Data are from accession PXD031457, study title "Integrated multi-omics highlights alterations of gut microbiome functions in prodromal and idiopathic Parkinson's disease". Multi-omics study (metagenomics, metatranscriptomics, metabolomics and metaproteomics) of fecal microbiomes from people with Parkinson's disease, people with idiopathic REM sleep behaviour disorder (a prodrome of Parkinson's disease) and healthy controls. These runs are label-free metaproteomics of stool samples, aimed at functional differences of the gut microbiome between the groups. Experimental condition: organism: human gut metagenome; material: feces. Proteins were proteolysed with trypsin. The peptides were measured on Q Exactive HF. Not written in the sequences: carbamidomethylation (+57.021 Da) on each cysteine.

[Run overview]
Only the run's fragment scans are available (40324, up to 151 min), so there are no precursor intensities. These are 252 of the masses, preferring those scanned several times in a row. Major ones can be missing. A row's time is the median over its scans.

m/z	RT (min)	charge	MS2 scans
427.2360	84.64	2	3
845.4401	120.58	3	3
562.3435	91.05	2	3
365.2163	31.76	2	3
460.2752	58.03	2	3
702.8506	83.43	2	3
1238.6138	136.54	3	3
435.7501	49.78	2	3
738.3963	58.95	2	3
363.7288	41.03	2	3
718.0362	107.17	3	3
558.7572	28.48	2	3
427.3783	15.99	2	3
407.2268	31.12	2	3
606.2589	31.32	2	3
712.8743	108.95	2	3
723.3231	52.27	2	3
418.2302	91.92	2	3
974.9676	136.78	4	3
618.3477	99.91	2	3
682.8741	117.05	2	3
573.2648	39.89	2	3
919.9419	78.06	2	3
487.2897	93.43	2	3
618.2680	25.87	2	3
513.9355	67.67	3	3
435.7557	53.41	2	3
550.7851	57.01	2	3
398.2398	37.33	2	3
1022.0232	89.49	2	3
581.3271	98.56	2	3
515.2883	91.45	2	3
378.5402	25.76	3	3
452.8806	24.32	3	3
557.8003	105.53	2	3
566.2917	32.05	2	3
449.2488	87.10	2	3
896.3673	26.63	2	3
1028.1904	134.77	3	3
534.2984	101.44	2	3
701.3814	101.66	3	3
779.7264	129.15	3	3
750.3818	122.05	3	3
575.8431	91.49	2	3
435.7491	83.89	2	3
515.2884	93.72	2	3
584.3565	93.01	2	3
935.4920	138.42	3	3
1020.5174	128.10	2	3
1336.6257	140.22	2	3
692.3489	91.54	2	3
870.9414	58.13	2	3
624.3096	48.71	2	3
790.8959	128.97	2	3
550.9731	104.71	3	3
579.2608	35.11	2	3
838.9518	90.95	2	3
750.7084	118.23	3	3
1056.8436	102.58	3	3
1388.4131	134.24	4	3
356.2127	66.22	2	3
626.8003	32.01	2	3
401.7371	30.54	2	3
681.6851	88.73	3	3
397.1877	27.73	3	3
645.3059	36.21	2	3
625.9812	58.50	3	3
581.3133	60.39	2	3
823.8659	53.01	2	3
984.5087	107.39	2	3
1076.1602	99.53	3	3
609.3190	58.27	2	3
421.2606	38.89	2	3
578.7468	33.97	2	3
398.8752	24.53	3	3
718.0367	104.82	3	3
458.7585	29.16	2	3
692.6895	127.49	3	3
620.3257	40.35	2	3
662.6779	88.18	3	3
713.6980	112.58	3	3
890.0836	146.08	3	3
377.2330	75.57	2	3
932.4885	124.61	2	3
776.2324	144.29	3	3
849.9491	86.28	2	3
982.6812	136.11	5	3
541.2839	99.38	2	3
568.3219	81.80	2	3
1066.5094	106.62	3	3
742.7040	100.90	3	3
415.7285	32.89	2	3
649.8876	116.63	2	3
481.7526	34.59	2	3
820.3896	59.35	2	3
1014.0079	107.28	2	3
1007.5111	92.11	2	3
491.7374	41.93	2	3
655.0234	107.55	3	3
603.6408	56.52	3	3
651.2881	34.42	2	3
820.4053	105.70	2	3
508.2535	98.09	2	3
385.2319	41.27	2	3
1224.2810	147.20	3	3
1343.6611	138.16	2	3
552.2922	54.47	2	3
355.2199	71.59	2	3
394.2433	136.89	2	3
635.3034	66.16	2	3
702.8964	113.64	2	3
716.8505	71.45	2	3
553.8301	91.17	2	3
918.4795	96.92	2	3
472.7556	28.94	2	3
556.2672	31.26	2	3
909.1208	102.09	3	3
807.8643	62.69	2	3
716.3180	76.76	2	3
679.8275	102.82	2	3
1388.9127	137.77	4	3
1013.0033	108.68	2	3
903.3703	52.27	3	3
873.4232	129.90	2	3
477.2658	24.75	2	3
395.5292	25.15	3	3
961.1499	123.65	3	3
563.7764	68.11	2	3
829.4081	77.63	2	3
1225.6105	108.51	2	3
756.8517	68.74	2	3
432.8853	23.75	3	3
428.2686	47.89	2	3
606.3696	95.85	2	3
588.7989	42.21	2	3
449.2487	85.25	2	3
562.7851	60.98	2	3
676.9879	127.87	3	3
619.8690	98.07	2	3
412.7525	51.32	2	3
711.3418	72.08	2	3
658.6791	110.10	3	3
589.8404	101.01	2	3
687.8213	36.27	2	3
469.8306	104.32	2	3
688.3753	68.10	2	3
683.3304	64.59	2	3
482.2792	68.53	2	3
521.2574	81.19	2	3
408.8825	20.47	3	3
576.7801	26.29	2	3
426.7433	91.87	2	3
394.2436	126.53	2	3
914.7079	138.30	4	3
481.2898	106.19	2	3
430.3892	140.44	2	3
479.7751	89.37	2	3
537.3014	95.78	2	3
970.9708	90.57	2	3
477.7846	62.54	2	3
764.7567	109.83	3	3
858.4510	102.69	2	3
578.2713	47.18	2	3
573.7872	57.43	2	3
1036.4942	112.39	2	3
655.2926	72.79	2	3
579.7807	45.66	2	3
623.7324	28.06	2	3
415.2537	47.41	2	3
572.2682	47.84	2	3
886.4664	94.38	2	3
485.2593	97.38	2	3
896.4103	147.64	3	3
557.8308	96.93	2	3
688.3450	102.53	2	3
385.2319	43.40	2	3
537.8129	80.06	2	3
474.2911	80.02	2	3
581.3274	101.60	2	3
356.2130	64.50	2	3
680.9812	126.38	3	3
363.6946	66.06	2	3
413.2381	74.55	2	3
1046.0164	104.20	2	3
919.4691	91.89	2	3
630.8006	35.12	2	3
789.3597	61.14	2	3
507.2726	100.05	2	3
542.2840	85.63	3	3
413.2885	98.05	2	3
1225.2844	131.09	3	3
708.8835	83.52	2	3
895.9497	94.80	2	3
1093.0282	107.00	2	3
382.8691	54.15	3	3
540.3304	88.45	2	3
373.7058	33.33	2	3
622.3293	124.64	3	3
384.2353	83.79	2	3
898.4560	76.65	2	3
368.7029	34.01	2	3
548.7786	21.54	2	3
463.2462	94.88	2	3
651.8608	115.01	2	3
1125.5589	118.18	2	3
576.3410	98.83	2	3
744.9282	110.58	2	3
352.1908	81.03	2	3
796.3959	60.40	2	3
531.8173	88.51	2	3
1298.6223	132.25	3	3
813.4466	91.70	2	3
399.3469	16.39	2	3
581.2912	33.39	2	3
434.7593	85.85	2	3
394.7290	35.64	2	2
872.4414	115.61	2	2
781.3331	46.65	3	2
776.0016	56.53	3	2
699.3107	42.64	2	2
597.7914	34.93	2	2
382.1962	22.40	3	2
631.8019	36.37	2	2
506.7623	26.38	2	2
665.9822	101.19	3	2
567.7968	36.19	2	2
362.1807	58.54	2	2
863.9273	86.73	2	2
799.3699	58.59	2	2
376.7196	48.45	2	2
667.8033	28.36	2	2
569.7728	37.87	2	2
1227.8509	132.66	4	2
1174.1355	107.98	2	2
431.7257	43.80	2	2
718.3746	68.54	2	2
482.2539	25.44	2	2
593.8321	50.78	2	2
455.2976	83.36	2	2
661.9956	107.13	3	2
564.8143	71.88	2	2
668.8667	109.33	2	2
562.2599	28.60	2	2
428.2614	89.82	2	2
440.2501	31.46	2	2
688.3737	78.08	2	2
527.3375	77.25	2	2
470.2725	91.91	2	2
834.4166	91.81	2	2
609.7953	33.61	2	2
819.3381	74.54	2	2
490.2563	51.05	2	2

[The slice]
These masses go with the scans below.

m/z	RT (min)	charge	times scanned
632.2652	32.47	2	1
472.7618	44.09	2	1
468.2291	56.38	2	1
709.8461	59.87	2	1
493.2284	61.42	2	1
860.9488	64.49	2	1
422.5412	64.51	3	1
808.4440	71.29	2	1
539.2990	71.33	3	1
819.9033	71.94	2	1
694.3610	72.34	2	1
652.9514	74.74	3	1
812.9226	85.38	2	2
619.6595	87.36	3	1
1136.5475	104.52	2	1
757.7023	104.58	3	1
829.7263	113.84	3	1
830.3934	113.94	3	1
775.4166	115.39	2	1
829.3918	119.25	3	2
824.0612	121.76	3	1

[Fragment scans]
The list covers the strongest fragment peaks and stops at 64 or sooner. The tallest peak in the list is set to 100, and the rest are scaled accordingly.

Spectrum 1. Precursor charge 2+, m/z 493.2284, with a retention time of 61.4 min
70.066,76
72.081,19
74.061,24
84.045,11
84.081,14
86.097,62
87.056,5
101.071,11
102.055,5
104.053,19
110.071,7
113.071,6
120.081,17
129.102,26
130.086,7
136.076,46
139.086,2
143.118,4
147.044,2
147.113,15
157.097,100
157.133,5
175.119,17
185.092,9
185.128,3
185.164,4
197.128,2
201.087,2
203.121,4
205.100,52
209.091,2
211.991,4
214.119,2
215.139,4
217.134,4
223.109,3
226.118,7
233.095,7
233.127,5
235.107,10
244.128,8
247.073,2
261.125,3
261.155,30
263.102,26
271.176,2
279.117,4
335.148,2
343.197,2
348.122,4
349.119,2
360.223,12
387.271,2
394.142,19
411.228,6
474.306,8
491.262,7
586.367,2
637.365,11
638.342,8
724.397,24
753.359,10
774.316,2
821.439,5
First choice: TMDFMVNK
Reliability: very high, 99%
Runners-up: -
Fragment assignments:
mz,ion
147.113,y1
261.155,y2
360.223,y3
491.262,y4
753.359,y6
233.095,b2
348.122,b3
129.102,y1-H2O
130.086,y1-NH3
244.128,y2-NH3
343.197,y3-NH3
74.061,a1
205.100,a2
394.142,MDF internal
72.081,Imm-V
84.081,Imm-K-NH3
87.056,Imm-N
104.053,Imm-M
120.081,Imm-F
349.119,b3 13C

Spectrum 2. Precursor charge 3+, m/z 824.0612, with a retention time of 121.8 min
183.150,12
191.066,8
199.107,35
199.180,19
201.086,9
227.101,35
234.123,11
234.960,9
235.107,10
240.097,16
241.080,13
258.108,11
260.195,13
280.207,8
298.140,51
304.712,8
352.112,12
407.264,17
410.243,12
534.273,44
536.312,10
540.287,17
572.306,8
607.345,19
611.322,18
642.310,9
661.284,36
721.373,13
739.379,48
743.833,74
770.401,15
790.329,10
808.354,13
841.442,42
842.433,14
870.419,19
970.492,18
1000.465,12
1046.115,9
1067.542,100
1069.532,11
First choice: TPMPIAQMEQEFPEAYAEFLK
Reliability: very high, 99%
Runners-up: -
Fragment assignments:
mz,ion
260.195,y2
407.264,y3
536.312,y4
607.345,y5
770.401,y6
841.442,y7
970.492,y8
1067.542,y9
534.273,y9^2
199.107,b2
540.287,b5
611.322,b6
739.379,b7
870.419,b8
721.373,b7-H2O
842.433,a8
201.086,EA internal
227.101,PE internal
235.107,AY internal
240.097,EQ-H2O internal
258.108,EQ internal
298.140,PEA internal
410.243,PIAQ internal
661.284,PEAYAE internal

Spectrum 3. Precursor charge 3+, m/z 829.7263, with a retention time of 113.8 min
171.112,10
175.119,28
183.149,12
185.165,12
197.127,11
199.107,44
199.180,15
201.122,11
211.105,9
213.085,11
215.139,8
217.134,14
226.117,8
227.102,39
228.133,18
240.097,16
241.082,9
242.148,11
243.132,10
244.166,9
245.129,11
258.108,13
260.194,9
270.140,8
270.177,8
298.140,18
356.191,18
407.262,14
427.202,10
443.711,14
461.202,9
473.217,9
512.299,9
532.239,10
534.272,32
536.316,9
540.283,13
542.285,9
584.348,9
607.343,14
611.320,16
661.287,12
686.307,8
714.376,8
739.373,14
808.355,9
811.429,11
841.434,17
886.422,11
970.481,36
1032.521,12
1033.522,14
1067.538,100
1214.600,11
First choice: TPMPIAQM(+15.99)EQEFPEAYAEFLK as its M+1 isotope
Reliability: very high, 99%
Runners-up: -
Fragment assignments:
mz,ion
260.194,y2
407.262,y3
536.316,y4
607.343,y5
841.434,y7
970.481,y8
1067.538,y9
534.272,y9^2
1214.600,y10
199.107,b2
427.202,b4
540.283,b5
611.320,b6
739.373,b7
886.422,b8
171.112,a2
217.134,FP-CO internal
227.102,PE internal
240.097,EQ-H2O internal
245.129,FP internal
258.108,EQ internal
298.140,PEA internal
461.202,PEAY internal
532.239,PEAYA internal
661.287,PEAYAE internal
686.307,PIAQM(+15.99)E internal

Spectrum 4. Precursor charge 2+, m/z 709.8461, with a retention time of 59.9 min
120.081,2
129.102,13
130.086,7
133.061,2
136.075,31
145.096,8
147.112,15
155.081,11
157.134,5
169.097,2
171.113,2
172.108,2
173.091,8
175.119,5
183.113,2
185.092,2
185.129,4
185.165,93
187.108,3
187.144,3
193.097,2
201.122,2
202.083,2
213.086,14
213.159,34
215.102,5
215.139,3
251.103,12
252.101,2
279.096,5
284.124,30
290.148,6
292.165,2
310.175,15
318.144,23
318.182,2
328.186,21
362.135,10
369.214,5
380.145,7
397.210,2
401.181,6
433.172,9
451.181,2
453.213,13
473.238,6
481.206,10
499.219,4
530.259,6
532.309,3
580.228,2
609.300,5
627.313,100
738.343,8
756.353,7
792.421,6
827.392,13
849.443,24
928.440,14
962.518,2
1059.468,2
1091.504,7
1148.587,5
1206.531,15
First choice: IVDYTAEPGYYK
Reliability: very high, 99%
Runners-up: -
Fragment assignments:
mz,ion
147.112,y1
310.175,y2
473.238,y3
530.259,y4
627.313,y5
756.353,y6
827.392,y7
928.440,y8
1091.504,y9
1206.531,y10
213.159,b2
328.186,b3
129.102,y1-H2O
130.086,y1-NH3
292.165,y2-H2O
738.343,y6-H2O
185.165,a2
145.096,TA-CO internal
155.081,PG internal
173.091,TA internal
187.108,VD-CO internal
215.102,VD internal
251.103,DY-CO internal
279.096,DY internal
284.124,EPG internal
318.144,PGY internal
362.135,DYT-H2O internal
380.145,DYT internal
451.181,DYTA internal
481.206,PGYY internal
136.075,Imm-Y

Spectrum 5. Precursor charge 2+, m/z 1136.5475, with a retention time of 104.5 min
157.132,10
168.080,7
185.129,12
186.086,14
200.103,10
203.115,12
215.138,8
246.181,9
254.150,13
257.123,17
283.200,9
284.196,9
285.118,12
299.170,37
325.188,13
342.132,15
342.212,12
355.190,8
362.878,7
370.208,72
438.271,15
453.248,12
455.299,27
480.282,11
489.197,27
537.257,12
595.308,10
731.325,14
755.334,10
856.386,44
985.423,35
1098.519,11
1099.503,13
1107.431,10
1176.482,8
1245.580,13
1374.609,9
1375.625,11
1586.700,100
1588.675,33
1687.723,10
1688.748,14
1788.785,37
First choice: LAQGITTPDEFIETCDSFVK as its M+1 isotope
Reliability: very high, 99%
Runners-up: -
Fragment assignments:
mz,ion
246.181,y2
480.282,y4
595.308,y5
755.334,y6
856.386,y7
985.423,y8
1098.519,y9
1245.580,y10
1374.609,y11
1586.700,y13
1687.723,y14
1788.785,y15
185.129,b2
370.208,b4
157.132,a2
342.212,a4
186.086,QG internal
200.103,AQ internal
215.138,IT internal
257.123,AQG internal
299.170,QGI internal
342.132,PDE internal
489.197,PDEF internal
731.325,PDEFIE internal
1375.625,y11 13C
1688.748,y14 13C

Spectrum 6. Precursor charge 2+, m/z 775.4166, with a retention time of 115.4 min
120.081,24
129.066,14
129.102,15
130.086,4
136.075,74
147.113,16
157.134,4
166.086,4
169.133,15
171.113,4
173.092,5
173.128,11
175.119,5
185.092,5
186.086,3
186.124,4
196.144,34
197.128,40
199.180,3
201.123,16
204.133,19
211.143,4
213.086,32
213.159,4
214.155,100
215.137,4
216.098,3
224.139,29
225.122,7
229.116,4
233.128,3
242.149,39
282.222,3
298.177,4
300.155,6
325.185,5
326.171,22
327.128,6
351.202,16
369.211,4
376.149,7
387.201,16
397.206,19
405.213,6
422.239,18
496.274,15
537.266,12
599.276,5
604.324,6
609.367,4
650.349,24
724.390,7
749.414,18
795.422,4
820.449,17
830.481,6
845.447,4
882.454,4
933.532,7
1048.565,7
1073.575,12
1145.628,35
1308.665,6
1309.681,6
First choice: QIYPDLAVLDAFGK
Reliability: very high, 99%
Runners-up: -
Fragment assignments:
mz,ion
147.113,y1
204.133,y2
351.202,y3
422.239,y4
537.266,y5
650.349,y6
749.414,y7
820.449,y8
933.532,y9
1048.565,y10
1145.628,y11
242.149,b2
405.213,b3
129.102,y1-H2O
130.086,y1-NH3
186.124,y2-H2O
224.139,b2-H2O
225.122,b2-NH3
387.201,b3-H2O
599.276,b5-H2O
214.155,a2
171.113,AV internal
185.092,PD-CO internal
201.123,DL-CO internal
213.086,PD internal
213.159,VL internal
229.116,DL internal
300.155,DLA internal
326.171,PDL internal
376.149,YPD internal
397.206,PDLA internal
496.274,PDLAV internal
609.367,PDLAVL internal
120.081,Imm-F
136.075,Imm-Y

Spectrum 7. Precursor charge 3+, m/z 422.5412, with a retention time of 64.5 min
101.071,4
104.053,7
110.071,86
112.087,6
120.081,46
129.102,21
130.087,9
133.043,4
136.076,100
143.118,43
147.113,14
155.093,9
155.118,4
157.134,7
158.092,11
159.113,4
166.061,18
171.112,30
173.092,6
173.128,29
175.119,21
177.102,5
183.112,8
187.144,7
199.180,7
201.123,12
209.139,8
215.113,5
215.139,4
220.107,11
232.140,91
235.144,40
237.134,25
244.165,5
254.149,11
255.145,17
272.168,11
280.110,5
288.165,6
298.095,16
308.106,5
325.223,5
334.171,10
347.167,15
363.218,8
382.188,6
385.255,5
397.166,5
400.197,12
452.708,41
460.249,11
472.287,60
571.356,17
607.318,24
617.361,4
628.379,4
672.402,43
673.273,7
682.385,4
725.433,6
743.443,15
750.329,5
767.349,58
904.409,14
First choice: VYVHCFLDGR
Reliability: very high, 99%
Runners-up: -
Fragment assignments:
mz,ion
175.119,y1
232.140,y2
347.167,y3
460.249,y4
607.318,y5
767.349,y6
904.409,y7
452.708,y7^2
158.092,y1-NH3
215.113,y2-NH3
750.329,y6-NH3
235.144,a2
209.139,VH-CO internal
237.134,VH internal
280.110,CF-CO internal
298.095,HC internal
308.106,CF internal
397.166,VHC internal
400.197,YVH internal
110.071,Imm-H
112.087,Imm-R-NH3
120.081,Imm-F
133.043,Imm-C(cam)
136.076,Imm-Y

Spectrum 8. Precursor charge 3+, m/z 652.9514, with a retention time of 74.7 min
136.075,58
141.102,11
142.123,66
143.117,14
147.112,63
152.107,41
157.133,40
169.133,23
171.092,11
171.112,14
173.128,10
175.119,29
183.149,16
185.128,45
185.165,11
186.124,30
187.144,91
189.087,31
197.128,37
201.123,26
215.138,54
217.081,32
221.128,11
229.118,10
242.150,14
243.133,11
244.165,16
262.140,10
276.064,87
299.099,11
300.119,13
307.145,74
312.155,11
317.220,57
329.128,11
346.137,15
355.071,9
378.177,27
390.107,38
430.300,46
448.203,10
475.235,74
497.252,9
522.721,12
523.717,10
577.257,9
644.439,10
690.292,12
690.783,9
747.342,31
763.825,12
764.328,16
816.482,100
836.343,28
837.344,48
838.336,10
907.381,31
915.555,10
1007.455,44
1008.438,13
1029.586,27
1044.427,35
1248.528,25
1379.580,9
First choice: LTDTFMGFHCGNTPACK
Reliability: very high, 99%
Runners-up: -
Fragment assignments:
mz,ion
147.112,y1
307.145,y2
378.177,y3
475.235,y4
747.342,y7
907.381,y8
1044.427,y9
522.721,y9^2
1248.528,y11
1379.580,y12
690.292,y12^2
763.825,y13^2
215.138,b2
197.128,b2-H2O
312.155,b3-H2O
187.144,a2
329.128,PAC internal
690.783,y12^2 13C
764.328,y13^2 13C

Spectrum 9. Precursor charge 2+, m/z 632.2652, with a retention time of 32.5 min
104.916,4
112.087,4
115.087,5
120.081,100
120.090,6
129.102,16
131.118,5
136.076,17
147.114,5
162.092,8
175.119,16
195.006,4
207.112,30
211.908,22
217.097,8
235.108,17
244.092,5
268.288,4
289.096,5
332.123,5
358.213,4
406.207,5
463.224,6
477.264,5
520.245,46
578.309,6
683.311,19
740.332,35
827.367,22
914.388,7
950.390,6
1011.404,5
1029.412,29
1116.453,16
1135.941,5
First choice: no confident match

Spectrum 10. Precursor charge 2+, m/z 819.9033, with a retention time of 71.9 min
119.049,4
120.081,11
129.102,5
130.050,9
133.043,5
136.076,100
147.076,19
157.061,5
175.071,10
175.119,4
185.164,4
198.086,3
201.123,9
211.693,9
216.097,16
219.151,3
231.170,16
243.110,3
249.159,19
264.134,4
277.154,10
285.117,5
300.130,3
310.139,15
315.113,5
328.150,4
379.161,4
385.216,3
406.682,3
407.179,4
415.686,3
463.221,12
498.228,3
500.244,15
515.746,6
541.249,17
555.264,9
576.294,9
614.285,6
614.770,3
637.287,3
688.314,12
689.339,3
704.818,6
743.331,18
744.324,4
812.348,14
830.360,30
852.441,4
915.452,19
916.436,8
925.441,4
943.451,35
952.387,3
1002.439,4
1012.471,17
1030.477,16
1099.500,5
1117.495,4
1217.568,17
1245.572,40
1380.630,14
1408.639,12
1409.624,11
First choice: RVEDNESISSQYLV
Reliability: very high, 99%
Runners-up: -
Fragment assignments:
mz,ion
231.170,y2
385.216,b3
500.244,b4
614.285,b5
743.331,b6
830.360,b7
415.686,b7^2
943.451,b8
1030.477,b9
515.746,b9^2
1117.495,b10
1245.572,b11
1408.639,b12
704.818,b12^2
812.348,b7-H2O
406.682,b7-H2O^2
407.179,b7-NH3^2
925.441,b8-H2O
463.221,b8-H2O^2
1012.471,b9-H2O
1099.500,b10-H2O
614.770,b11-NH3^2
915.452,a8
1217.568,a11
1380.630,a12
147.076,SS-CO internal
157.061,SS-H2O internal
175.071,SS internal
198.086,SQ-H2O internal
201.123,SI internal
216.097,SQ internal
249.159,YL-CO internal
277.154,YL internal
379.161,SQY internal
136.076,Imm-Y
744.324,b6 13C
1409.624,b12 13C

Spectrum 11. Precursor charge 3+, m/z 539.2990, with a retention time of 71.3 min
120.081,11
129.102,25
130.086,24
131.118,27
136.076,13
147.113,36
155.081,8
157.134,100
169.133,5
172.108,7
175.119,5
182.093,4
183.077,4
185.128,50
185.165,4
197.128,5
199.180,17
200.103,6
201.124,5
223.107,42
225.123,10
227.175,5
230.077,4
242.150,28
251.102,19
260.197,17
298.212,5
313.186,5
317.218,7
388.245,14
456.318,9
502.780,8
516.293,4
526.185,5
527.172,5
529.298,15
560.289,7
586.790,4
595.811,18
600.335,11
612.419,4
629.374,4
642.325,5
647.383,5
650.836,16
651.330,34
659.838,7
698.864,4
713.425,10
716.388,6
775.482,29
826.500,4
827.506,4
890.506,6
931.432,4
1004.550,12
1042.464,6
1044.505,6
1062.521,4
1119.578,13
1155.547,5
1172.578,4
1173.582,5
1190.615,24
First choice: ALLQADNDYRPVLK
Reliability: very high, 99%
Runners-up: -
Fragment assignments:
mz,ion
147.113,y1
260.197,y2
456.318,y4
612.419,y5
775.482,y6
388.245,y6^2
890.506,y7
1004.550,y8
502.780,y8^2
1119.578,y9
560.289,y9^2
1190.615,y10
595.811,y10^2
659.838,y11^2
716.388,y12^2
185.128,b2
298.212,b3
129.102,y1-H2O
130.086,y1-NH3
1173.582,y10-NH3
650.836,y11-H2O^2
651.330,y11-NH3^2
157.134,a2
169.133,PV-CO internal
172.108,QA-CO internal
197.128,PV internal
199.180,LL-CO internal
200.103,QA internal
227.175,LL internal
230.077,DN internal
242.150,LQ internal
313.186,LQA internal
516.293,YRPV internal
136.076,Imm-Y

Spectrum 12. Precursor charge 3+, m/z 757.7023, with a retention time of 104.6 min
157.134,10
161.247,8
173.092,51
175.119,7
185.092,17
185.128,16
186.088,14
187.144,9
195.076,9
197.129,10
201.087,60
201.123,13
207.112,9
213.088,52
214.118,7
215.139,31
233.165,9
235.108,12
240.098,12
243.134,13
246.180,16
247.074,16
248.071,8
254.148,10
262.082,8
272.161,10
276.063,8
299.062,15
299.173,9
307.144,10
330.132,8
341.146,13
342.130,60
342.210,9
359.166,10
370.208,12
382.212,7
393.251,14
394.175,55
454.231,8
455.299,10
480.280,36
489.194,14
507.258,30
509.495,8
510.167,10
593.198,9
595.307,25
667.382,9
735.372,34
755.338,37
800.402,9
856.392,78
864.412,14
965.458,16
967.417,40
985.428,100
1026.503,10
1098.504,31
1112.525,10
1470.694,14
First choice: LAQGITTPDEFIETCDSFVK
Reliability: very high, 99%
Runners-up: -
Fragment assignments:
mz,ion
246.180,y2
393.251,y3
197.129,y3^2
480.280,y4
595.307,y5
755.338,y6
856.392,y7
985.428,y8
1098.504,y9
185.128,b2
370.208,b4
1026.503,b10
967.417,y8-H2O
667.382,b7-H2O
157.134,a2
342.210,a4
254.148,GIT-H2O internal
272.161,GIT internal
299.173,QGI internal
342.130,PDE internal
489.194,PDEF internal
510.167,CDSF internal

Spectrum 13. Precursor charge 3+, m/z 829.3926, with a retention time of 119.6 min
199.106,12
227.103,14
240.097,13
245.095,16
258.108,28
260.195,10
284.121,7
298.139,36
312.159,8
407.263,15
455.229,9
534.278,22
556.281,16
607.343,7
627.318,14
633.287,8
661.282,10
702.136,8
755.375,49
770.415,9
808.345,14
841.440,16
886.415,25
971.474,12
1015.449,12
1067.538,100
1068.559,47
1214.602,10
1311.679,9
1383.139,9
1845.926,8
Compared with scan 2, this peptide measures about 15.99 Da heavier. Shared peaks include scan 2's b2, y2, y3, y5, y6, y7, y9 and y9^2. Moved by the same mass: scan 2's b5 to 556.281, b6 to 627.318, b7 to 755.375, b8 to 886.415.
First choice: TPM(+15.99)PIAQMEQEFPEAYAEFLK
Reliability: very high, 98%
Runners-up: -
Fragment assignments:
mz,ion
260.195,y2
407.263,y3
607.343,y5
770.415,y6
841.440,y7
1067.538,y9
534.278,y9^2
1214.602,y10
199.106,b2
556.281,b5
627.318,b6
755.375,b7
886.415,b8
1015.449,b9
227.103,PE internal
240.097,EQ-H2O internal
245.095,PM(+15.99) internal
258.108,EQ internal
298.139,PEA internal
455.229,PM(+15.99)PI internal
661.282,PEAYAE internal
1068.559,y9 13C

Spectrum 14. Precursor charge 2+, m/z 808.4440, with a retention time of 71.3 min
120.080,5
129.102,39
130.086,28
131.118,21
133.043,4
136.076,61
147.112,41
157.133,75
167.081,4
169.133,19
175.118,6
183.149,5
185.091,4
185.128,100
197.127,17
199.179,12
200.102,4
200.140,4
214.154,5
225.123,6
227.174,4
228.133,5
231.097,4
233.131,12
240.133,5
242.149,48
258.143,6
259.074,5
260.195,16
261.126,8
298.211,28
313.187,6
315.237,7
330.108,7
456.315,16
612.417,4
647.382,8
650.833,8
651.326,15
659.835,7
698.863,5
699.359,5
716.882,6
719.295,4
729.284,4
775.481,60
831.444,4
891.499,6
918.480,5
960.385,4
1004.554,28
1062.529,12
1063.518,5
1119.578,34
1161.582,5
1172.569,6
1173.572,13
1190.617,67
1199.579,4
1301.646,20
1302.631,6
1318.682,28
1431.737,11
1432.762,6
The same neutral mass as scan 11, at another charge and at about the same time. Shared peaks include scan 11's y2, y4, y5, y6, y8, y9, y10 and y11^2.
First choice: ALLQADNDYRPVLK
Reliability: very high, 99%
Runners-up: -
Fragment assignments:
mz,ion
147.112,y1
260.195,y2
456.315,y4
612.417,y5
775.481,y6
1004.554,y8
1119.578,y9
1190.617,y10
1318.682,y11
659.835,y11^2
1431.737,y12
185.128,b2
298.211,b3
129.102,y1-H2O
130.086,y1-NH3
1173.572,y10-NH3
1301.646,y11-NH3
650.833,y11-H2O^2
651.326,y11-NH3^2
157.133,a2
169.133,PV-CO internal
197.127,PV internal
199.179,LL-CO internal
200.102,QA internal
214.154,LQ-CO internal
227.174,LL internal
242.149,LQ internal
313.187,LQA internal
136.076,Imm-Y
1302.631,y11-NH3 13C
1432.762,y12 13C

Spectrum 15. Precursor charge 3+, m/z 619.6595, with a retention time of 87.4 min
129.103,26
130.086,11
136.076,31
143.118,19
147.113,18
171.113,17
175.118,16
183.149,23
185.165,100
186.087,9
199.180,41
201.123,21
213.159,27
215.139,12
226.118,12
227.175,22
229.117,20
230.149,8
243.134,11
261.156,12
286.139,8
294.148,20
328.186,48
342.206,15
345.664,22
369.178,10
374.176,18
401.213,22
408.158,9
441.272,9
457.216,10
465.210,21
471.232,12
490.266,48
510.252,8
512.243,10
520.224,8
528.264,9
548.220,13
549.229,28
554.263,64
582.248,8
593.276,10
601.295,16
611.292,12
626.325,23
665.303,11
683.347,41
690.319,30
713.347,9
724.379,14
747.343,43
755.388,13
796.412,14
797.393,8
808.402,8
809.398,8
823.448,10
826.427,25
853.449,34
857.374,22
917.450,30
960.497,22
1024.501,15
First choice: LLEDGINAIGLGPQGM(+15.99)GGK as its M+1 isotope
Reliability: very high, 99%
Runners-up: -
Fragment assignments:
mz,ion
147.113,y1
261.156,y3
465.210,y5
593.276,y6
690.319,y7
345.664,y7^2
747.343,y8
374.176,y8^2
917.450,y10
227.175,b2
528.264,b5
755.388,b7
826.427,b8
129.103,y1-H2O
130.086,y1-NH3
401.213,y5-CH4SO
626.325,y7-CH4SO
683.347,y8-CH4SO
853.449,y10-CH4SO
510.252,b5-H2O
809.398,b8-NH3
199.180,a2
286.139,DGI internal

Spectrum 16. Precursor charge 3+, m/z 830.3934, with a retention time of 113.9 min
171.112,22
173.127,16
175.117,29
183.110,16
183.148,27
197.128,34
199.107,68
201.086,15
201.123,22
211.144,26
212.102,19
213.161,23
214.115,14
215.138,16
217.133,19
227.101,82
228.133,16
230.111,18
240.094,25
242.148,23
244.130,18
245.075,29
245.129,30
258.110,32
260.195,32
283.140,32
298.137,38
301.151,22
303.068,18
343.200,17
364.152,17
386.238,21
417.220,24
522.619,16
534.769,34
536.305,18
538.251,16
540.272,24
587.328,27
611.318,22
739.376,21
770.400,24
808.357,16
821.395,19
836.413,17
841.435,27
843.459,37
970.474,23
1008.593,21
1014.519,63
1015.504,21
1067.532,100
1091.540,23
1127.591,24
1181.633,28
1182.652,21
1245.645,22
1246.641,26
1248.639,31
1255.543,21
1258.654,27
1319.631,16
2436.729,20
First choice: TPMPIAQM(+15.99)EQEFPEAYAEFLK as its M+3 isotope
Reliability: high, 95%
Runners-up: -
Fragment assignments:
mz,ion
260.195,y2
536.305,y4
770.400,y6
841.435,y7
970.474,y8
1067.532,y9
199.107,b2
540.272,b5
611.318,b6
739.376,b7
1255.543,b11-NH3
171.112,a2
298.137,PEA internal
364.152,EAY internal

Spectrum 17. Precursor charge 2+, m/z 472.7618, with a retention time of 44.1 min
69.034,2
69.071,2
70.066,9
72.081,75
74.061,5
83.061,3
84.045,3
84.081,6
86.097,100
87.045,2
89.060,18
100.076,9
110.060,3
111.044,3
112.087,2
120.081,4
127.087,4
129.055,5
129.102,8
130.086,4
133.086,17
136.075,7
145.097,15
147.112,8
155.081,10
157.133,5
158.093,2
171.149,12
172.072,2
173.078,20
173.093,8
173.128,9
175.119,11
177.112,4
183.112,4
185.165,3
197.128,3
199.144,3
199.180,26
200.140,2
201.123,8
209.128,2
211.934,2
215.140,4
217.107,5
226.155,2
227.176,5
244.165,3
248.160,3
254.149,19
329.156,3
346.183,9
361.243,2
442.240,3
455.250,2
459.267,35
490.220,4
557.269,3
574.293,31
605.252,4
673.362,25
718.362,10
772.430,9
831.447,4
First choice: ATVVDLGNR
Reliability: very high, 99%
Runners-up: -
Fragment assignments:
mz,ion
175.119,y1
346.183,y3
459.267,y4
574.293,y5
673.362,y6
772.430,y7
173.093,b2
158.093,y1-NH3
329.156,y3-NH3
442.240,y4-NH3
557.269,y5-NH3
155.081,b2-H2O
254.149,b3-H2O
145.097,a2
244.165,a3
171.149,VV-CO internal
172.072,GN internal
173.128,TV-CO internal
183.112,TV-H2O internal
199.144,VV internal
201.123,TV internal
72.081,Imm-V
74.061,Imm-T
86.097,Imm-L/I
112.087,Imm-R-NH3

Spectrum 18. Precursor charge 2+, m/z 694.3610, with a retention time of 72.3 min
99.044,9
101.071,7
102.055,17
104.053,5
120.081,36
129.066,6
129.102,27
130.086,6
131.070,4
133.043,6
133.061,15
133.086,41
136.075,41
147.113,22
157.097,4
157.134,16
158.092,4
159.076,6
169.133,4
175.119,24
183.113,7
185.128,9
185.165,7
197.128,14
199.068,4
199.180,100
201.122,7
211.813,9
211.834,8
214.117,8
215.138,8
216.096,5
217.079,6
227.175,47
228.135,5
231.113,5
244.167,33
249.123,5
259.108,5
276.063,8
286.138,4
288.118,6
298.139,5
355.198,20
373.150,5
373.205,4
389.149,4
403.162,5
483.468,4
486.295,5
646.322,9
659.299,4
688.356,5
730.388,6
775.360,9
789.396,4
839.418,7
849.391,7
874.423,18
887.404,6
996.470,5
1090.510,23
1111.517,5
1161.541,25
First choice: LIASEVECIEPK
Reliability: very high, 99%
Runners-up: -
Fragment assignments:
mz,ion
147.113,y1
244.167,y2
373.205,y3
486.295,y4
646.322,y5
775.360,y6
874.423,y7
1090.510,y9
1161.541,y10
227.175,b2
129.102,y1-H2O
130.086,y1-NH3
355.198,y3-H2O
199.180,a2
157.134,IA-CO internal
159.076,AS internal
185.128,IA internal
199.068,SE-H2O internal
217.079,SE internal
288.118,ASE internal
389.149,VEC internal
403.162,ECI internal
102.055,Imm-E
133.043,Imm-C(cam)

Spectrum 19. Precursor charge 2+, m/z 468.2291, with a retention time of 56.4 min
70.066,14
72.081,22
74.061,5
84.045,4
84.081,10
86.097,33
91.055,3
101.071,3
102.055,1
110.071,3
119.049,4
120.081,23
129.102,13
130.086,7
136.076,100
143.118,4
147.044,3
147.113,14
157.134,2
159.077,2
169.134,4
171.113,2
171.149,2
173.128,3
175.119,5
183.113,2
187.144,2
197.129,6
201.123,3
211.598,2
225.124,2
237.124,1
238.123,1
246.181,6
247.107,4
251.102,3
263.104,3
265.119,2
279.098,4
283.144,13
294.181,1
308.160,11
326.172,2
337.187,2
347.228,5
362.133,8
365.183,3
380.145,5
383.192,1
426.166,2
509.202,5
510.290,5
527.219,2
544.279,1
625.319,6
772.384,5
First choice: YFDYTVK
Reliability: high, 95%
Runners-up: -
Fragment assignments:
mz,ion
147.113,y1
246.181,y2
347.228,y3
510.290,y4
625.319,y5
772.384,y6
426.166,b3
129.102,y1-H2O
130.086,y1-NH3
283.144,a2
173.128,TV-CO internal
183.113,TV-H2O internal
201.123,TV internal
237.124,YT-CO internal
247.107,YT-H2O internal
251.102,DY-CO internal
263.104,FD internal
265.119,YT internal
279.098,DY internal
362.133,DYT-H2O internal
380.145,DYT internal
527.219,FDYT internal
72.081,Imm-V
74.061,Imm-T
84.081,Imm-K-NH3
120.081,Imm-F
136.076,Imm-Y

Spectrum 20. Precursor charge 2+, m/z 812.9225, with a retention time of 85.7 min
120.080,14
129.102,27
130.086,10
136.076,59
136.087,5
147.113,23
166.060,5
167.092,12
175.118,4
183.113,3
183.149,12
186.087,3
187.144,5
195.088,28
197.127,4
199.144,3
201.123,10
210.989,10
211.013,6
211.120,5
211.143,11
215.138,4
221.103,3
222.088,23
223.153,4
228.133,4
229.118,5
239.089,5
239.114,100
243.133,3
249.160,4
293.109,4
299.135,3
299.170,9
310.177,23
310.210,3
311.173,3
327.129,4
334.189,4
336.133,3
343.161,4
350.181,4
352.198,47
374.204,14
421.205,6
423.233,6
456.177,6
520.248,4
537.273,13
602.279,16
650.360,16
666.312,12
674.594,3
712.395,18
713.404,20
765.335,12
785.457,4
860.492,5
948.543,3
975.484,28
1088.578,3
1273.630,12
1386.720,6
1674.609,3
First choice: THLANLPIYYEYK
Reliability: very high, 99%
Runners-up: -
Fragment assignments:
mz,ion
147.113,y1
310.177,y2
602.279,y4
765.335,y5
975.484,y7
1088.578,y8
1273.630,y10
1386.720,y11
239.114,b2
352.198,b3
423.233,b4
537.273,b5
650.360,b6
374.204,b7^2
860.492,b8
129.102,y1-H2O
130.086,y1-NH3
421.205,y3-H2O
221.103,b2-H2O
334.189,b3-H2O
520.248,b5-NH3
211.120,a2
183.149,LP-CO internal
186.087,AN internal
211.143,LP internal
228.133,NL internal
293.109,YE internal
299.135,YY-CO internal
299.170,LAN internal
327.129,YY internal
456.177,YYE internal
666.312,PIYYE internal
136.076,Imm-Y

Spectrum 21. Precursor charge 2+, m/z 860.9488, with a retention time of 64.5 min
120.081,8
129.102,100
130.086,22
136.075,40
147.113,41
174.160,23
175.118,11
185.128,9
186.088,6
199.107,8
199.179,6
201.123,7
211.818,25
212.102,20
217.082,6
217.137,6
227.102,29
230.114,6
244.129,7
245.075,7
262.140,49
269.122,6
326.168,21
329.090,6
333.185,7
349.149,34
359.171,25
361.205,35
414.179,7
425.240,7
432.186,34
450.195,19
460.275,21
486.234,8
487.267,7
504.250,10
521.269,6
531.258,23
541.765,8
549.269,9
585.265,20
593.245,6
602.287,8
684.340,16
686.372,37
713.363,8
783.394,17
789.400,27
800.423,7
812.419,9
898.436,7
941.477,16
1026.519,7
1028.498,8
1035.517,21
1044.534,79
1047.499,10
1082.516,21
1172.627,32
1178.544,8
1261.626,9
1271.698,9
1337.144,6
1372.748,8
First choice: YGQTVKPFNPEVVDK
Reliability: very high, 99%
Runners-up: -
Fragment assignments:
mz,ion
147.113,y1
262.140,y2
361.205,y3
460.275,y4
686.372,y6
800.423,y7
1044.534,y9
1172.627,y10
1271.698,y11
1372.748,y12
349.149,b3
450.195,b4
549.269,b5
1035.517,b9
1261.626,b11
129.102,y1-H2O
130.086,y1-NH3
244.129,y2-H2O
783.394,y7-NH3
1026.519,y9-H2O
432.186,b4-H2O
531.258,b5-H2O
521.269,a5
186.088,GQ internal
199.107,PE-CO internal
201.123,TV internal
212.102,NP internal
227.102,PE internal
230.114,QT internal
326.168,PEV internal
359.171,PFN internal
425.240,PEVV internal
487.267,KPFN internal
585.265,PFNPE internal
684.340,PFNPEV internal
120.081,Imm-F
136.075,Imm-Y

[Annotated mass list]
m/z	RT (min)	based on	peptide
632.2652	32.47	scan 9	unassigned
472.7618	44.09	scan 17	ATVVDLGNR
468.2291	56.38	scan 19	YFDYTVK
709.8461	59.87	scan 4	IVDYTAEPGYYK
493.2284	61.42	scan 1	TMDFMVNK
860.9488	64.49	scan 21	YGQTVKPFNPEVVDK
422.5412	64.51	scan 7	VYVHCFLDGR
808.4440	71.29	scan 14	ALLQADNDYRPVLK
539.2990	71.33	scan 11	ALLQADNDYRPVLK
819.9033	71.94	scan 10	RVEDNESISSQYLV
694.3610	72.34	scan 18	LIASEVECIEPK
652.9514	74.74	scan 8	LTDTFMGFHCGNTPACK
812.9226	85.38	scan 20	THLANLPIYYEYK
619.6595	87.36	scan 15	LLEDGINAIGLGPQGM(+15.99)GGK as its M+1 isotope
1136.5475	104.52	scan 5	LAQGITTPDEFIETCDSFVK as its M+1 isotope
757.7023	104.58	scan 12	LAQGITTPDEFIETCDSFVK
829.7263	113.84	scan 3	TPMPIAQM(+15.99)EQEFPEAYAEFLK as its M+1 isotope
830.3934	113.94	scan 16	TPMPIAQM(+15.99)EQEFPEAYAEFLK as its M+3 isotope
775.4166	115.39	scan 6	QIYPDLAVLDAFGK
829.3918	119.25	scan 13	TPM(+15.99)PIAQMEQEFPEAYAEFLK
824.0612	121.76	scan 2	TPMPIAQMEQEFPEAYAEFLK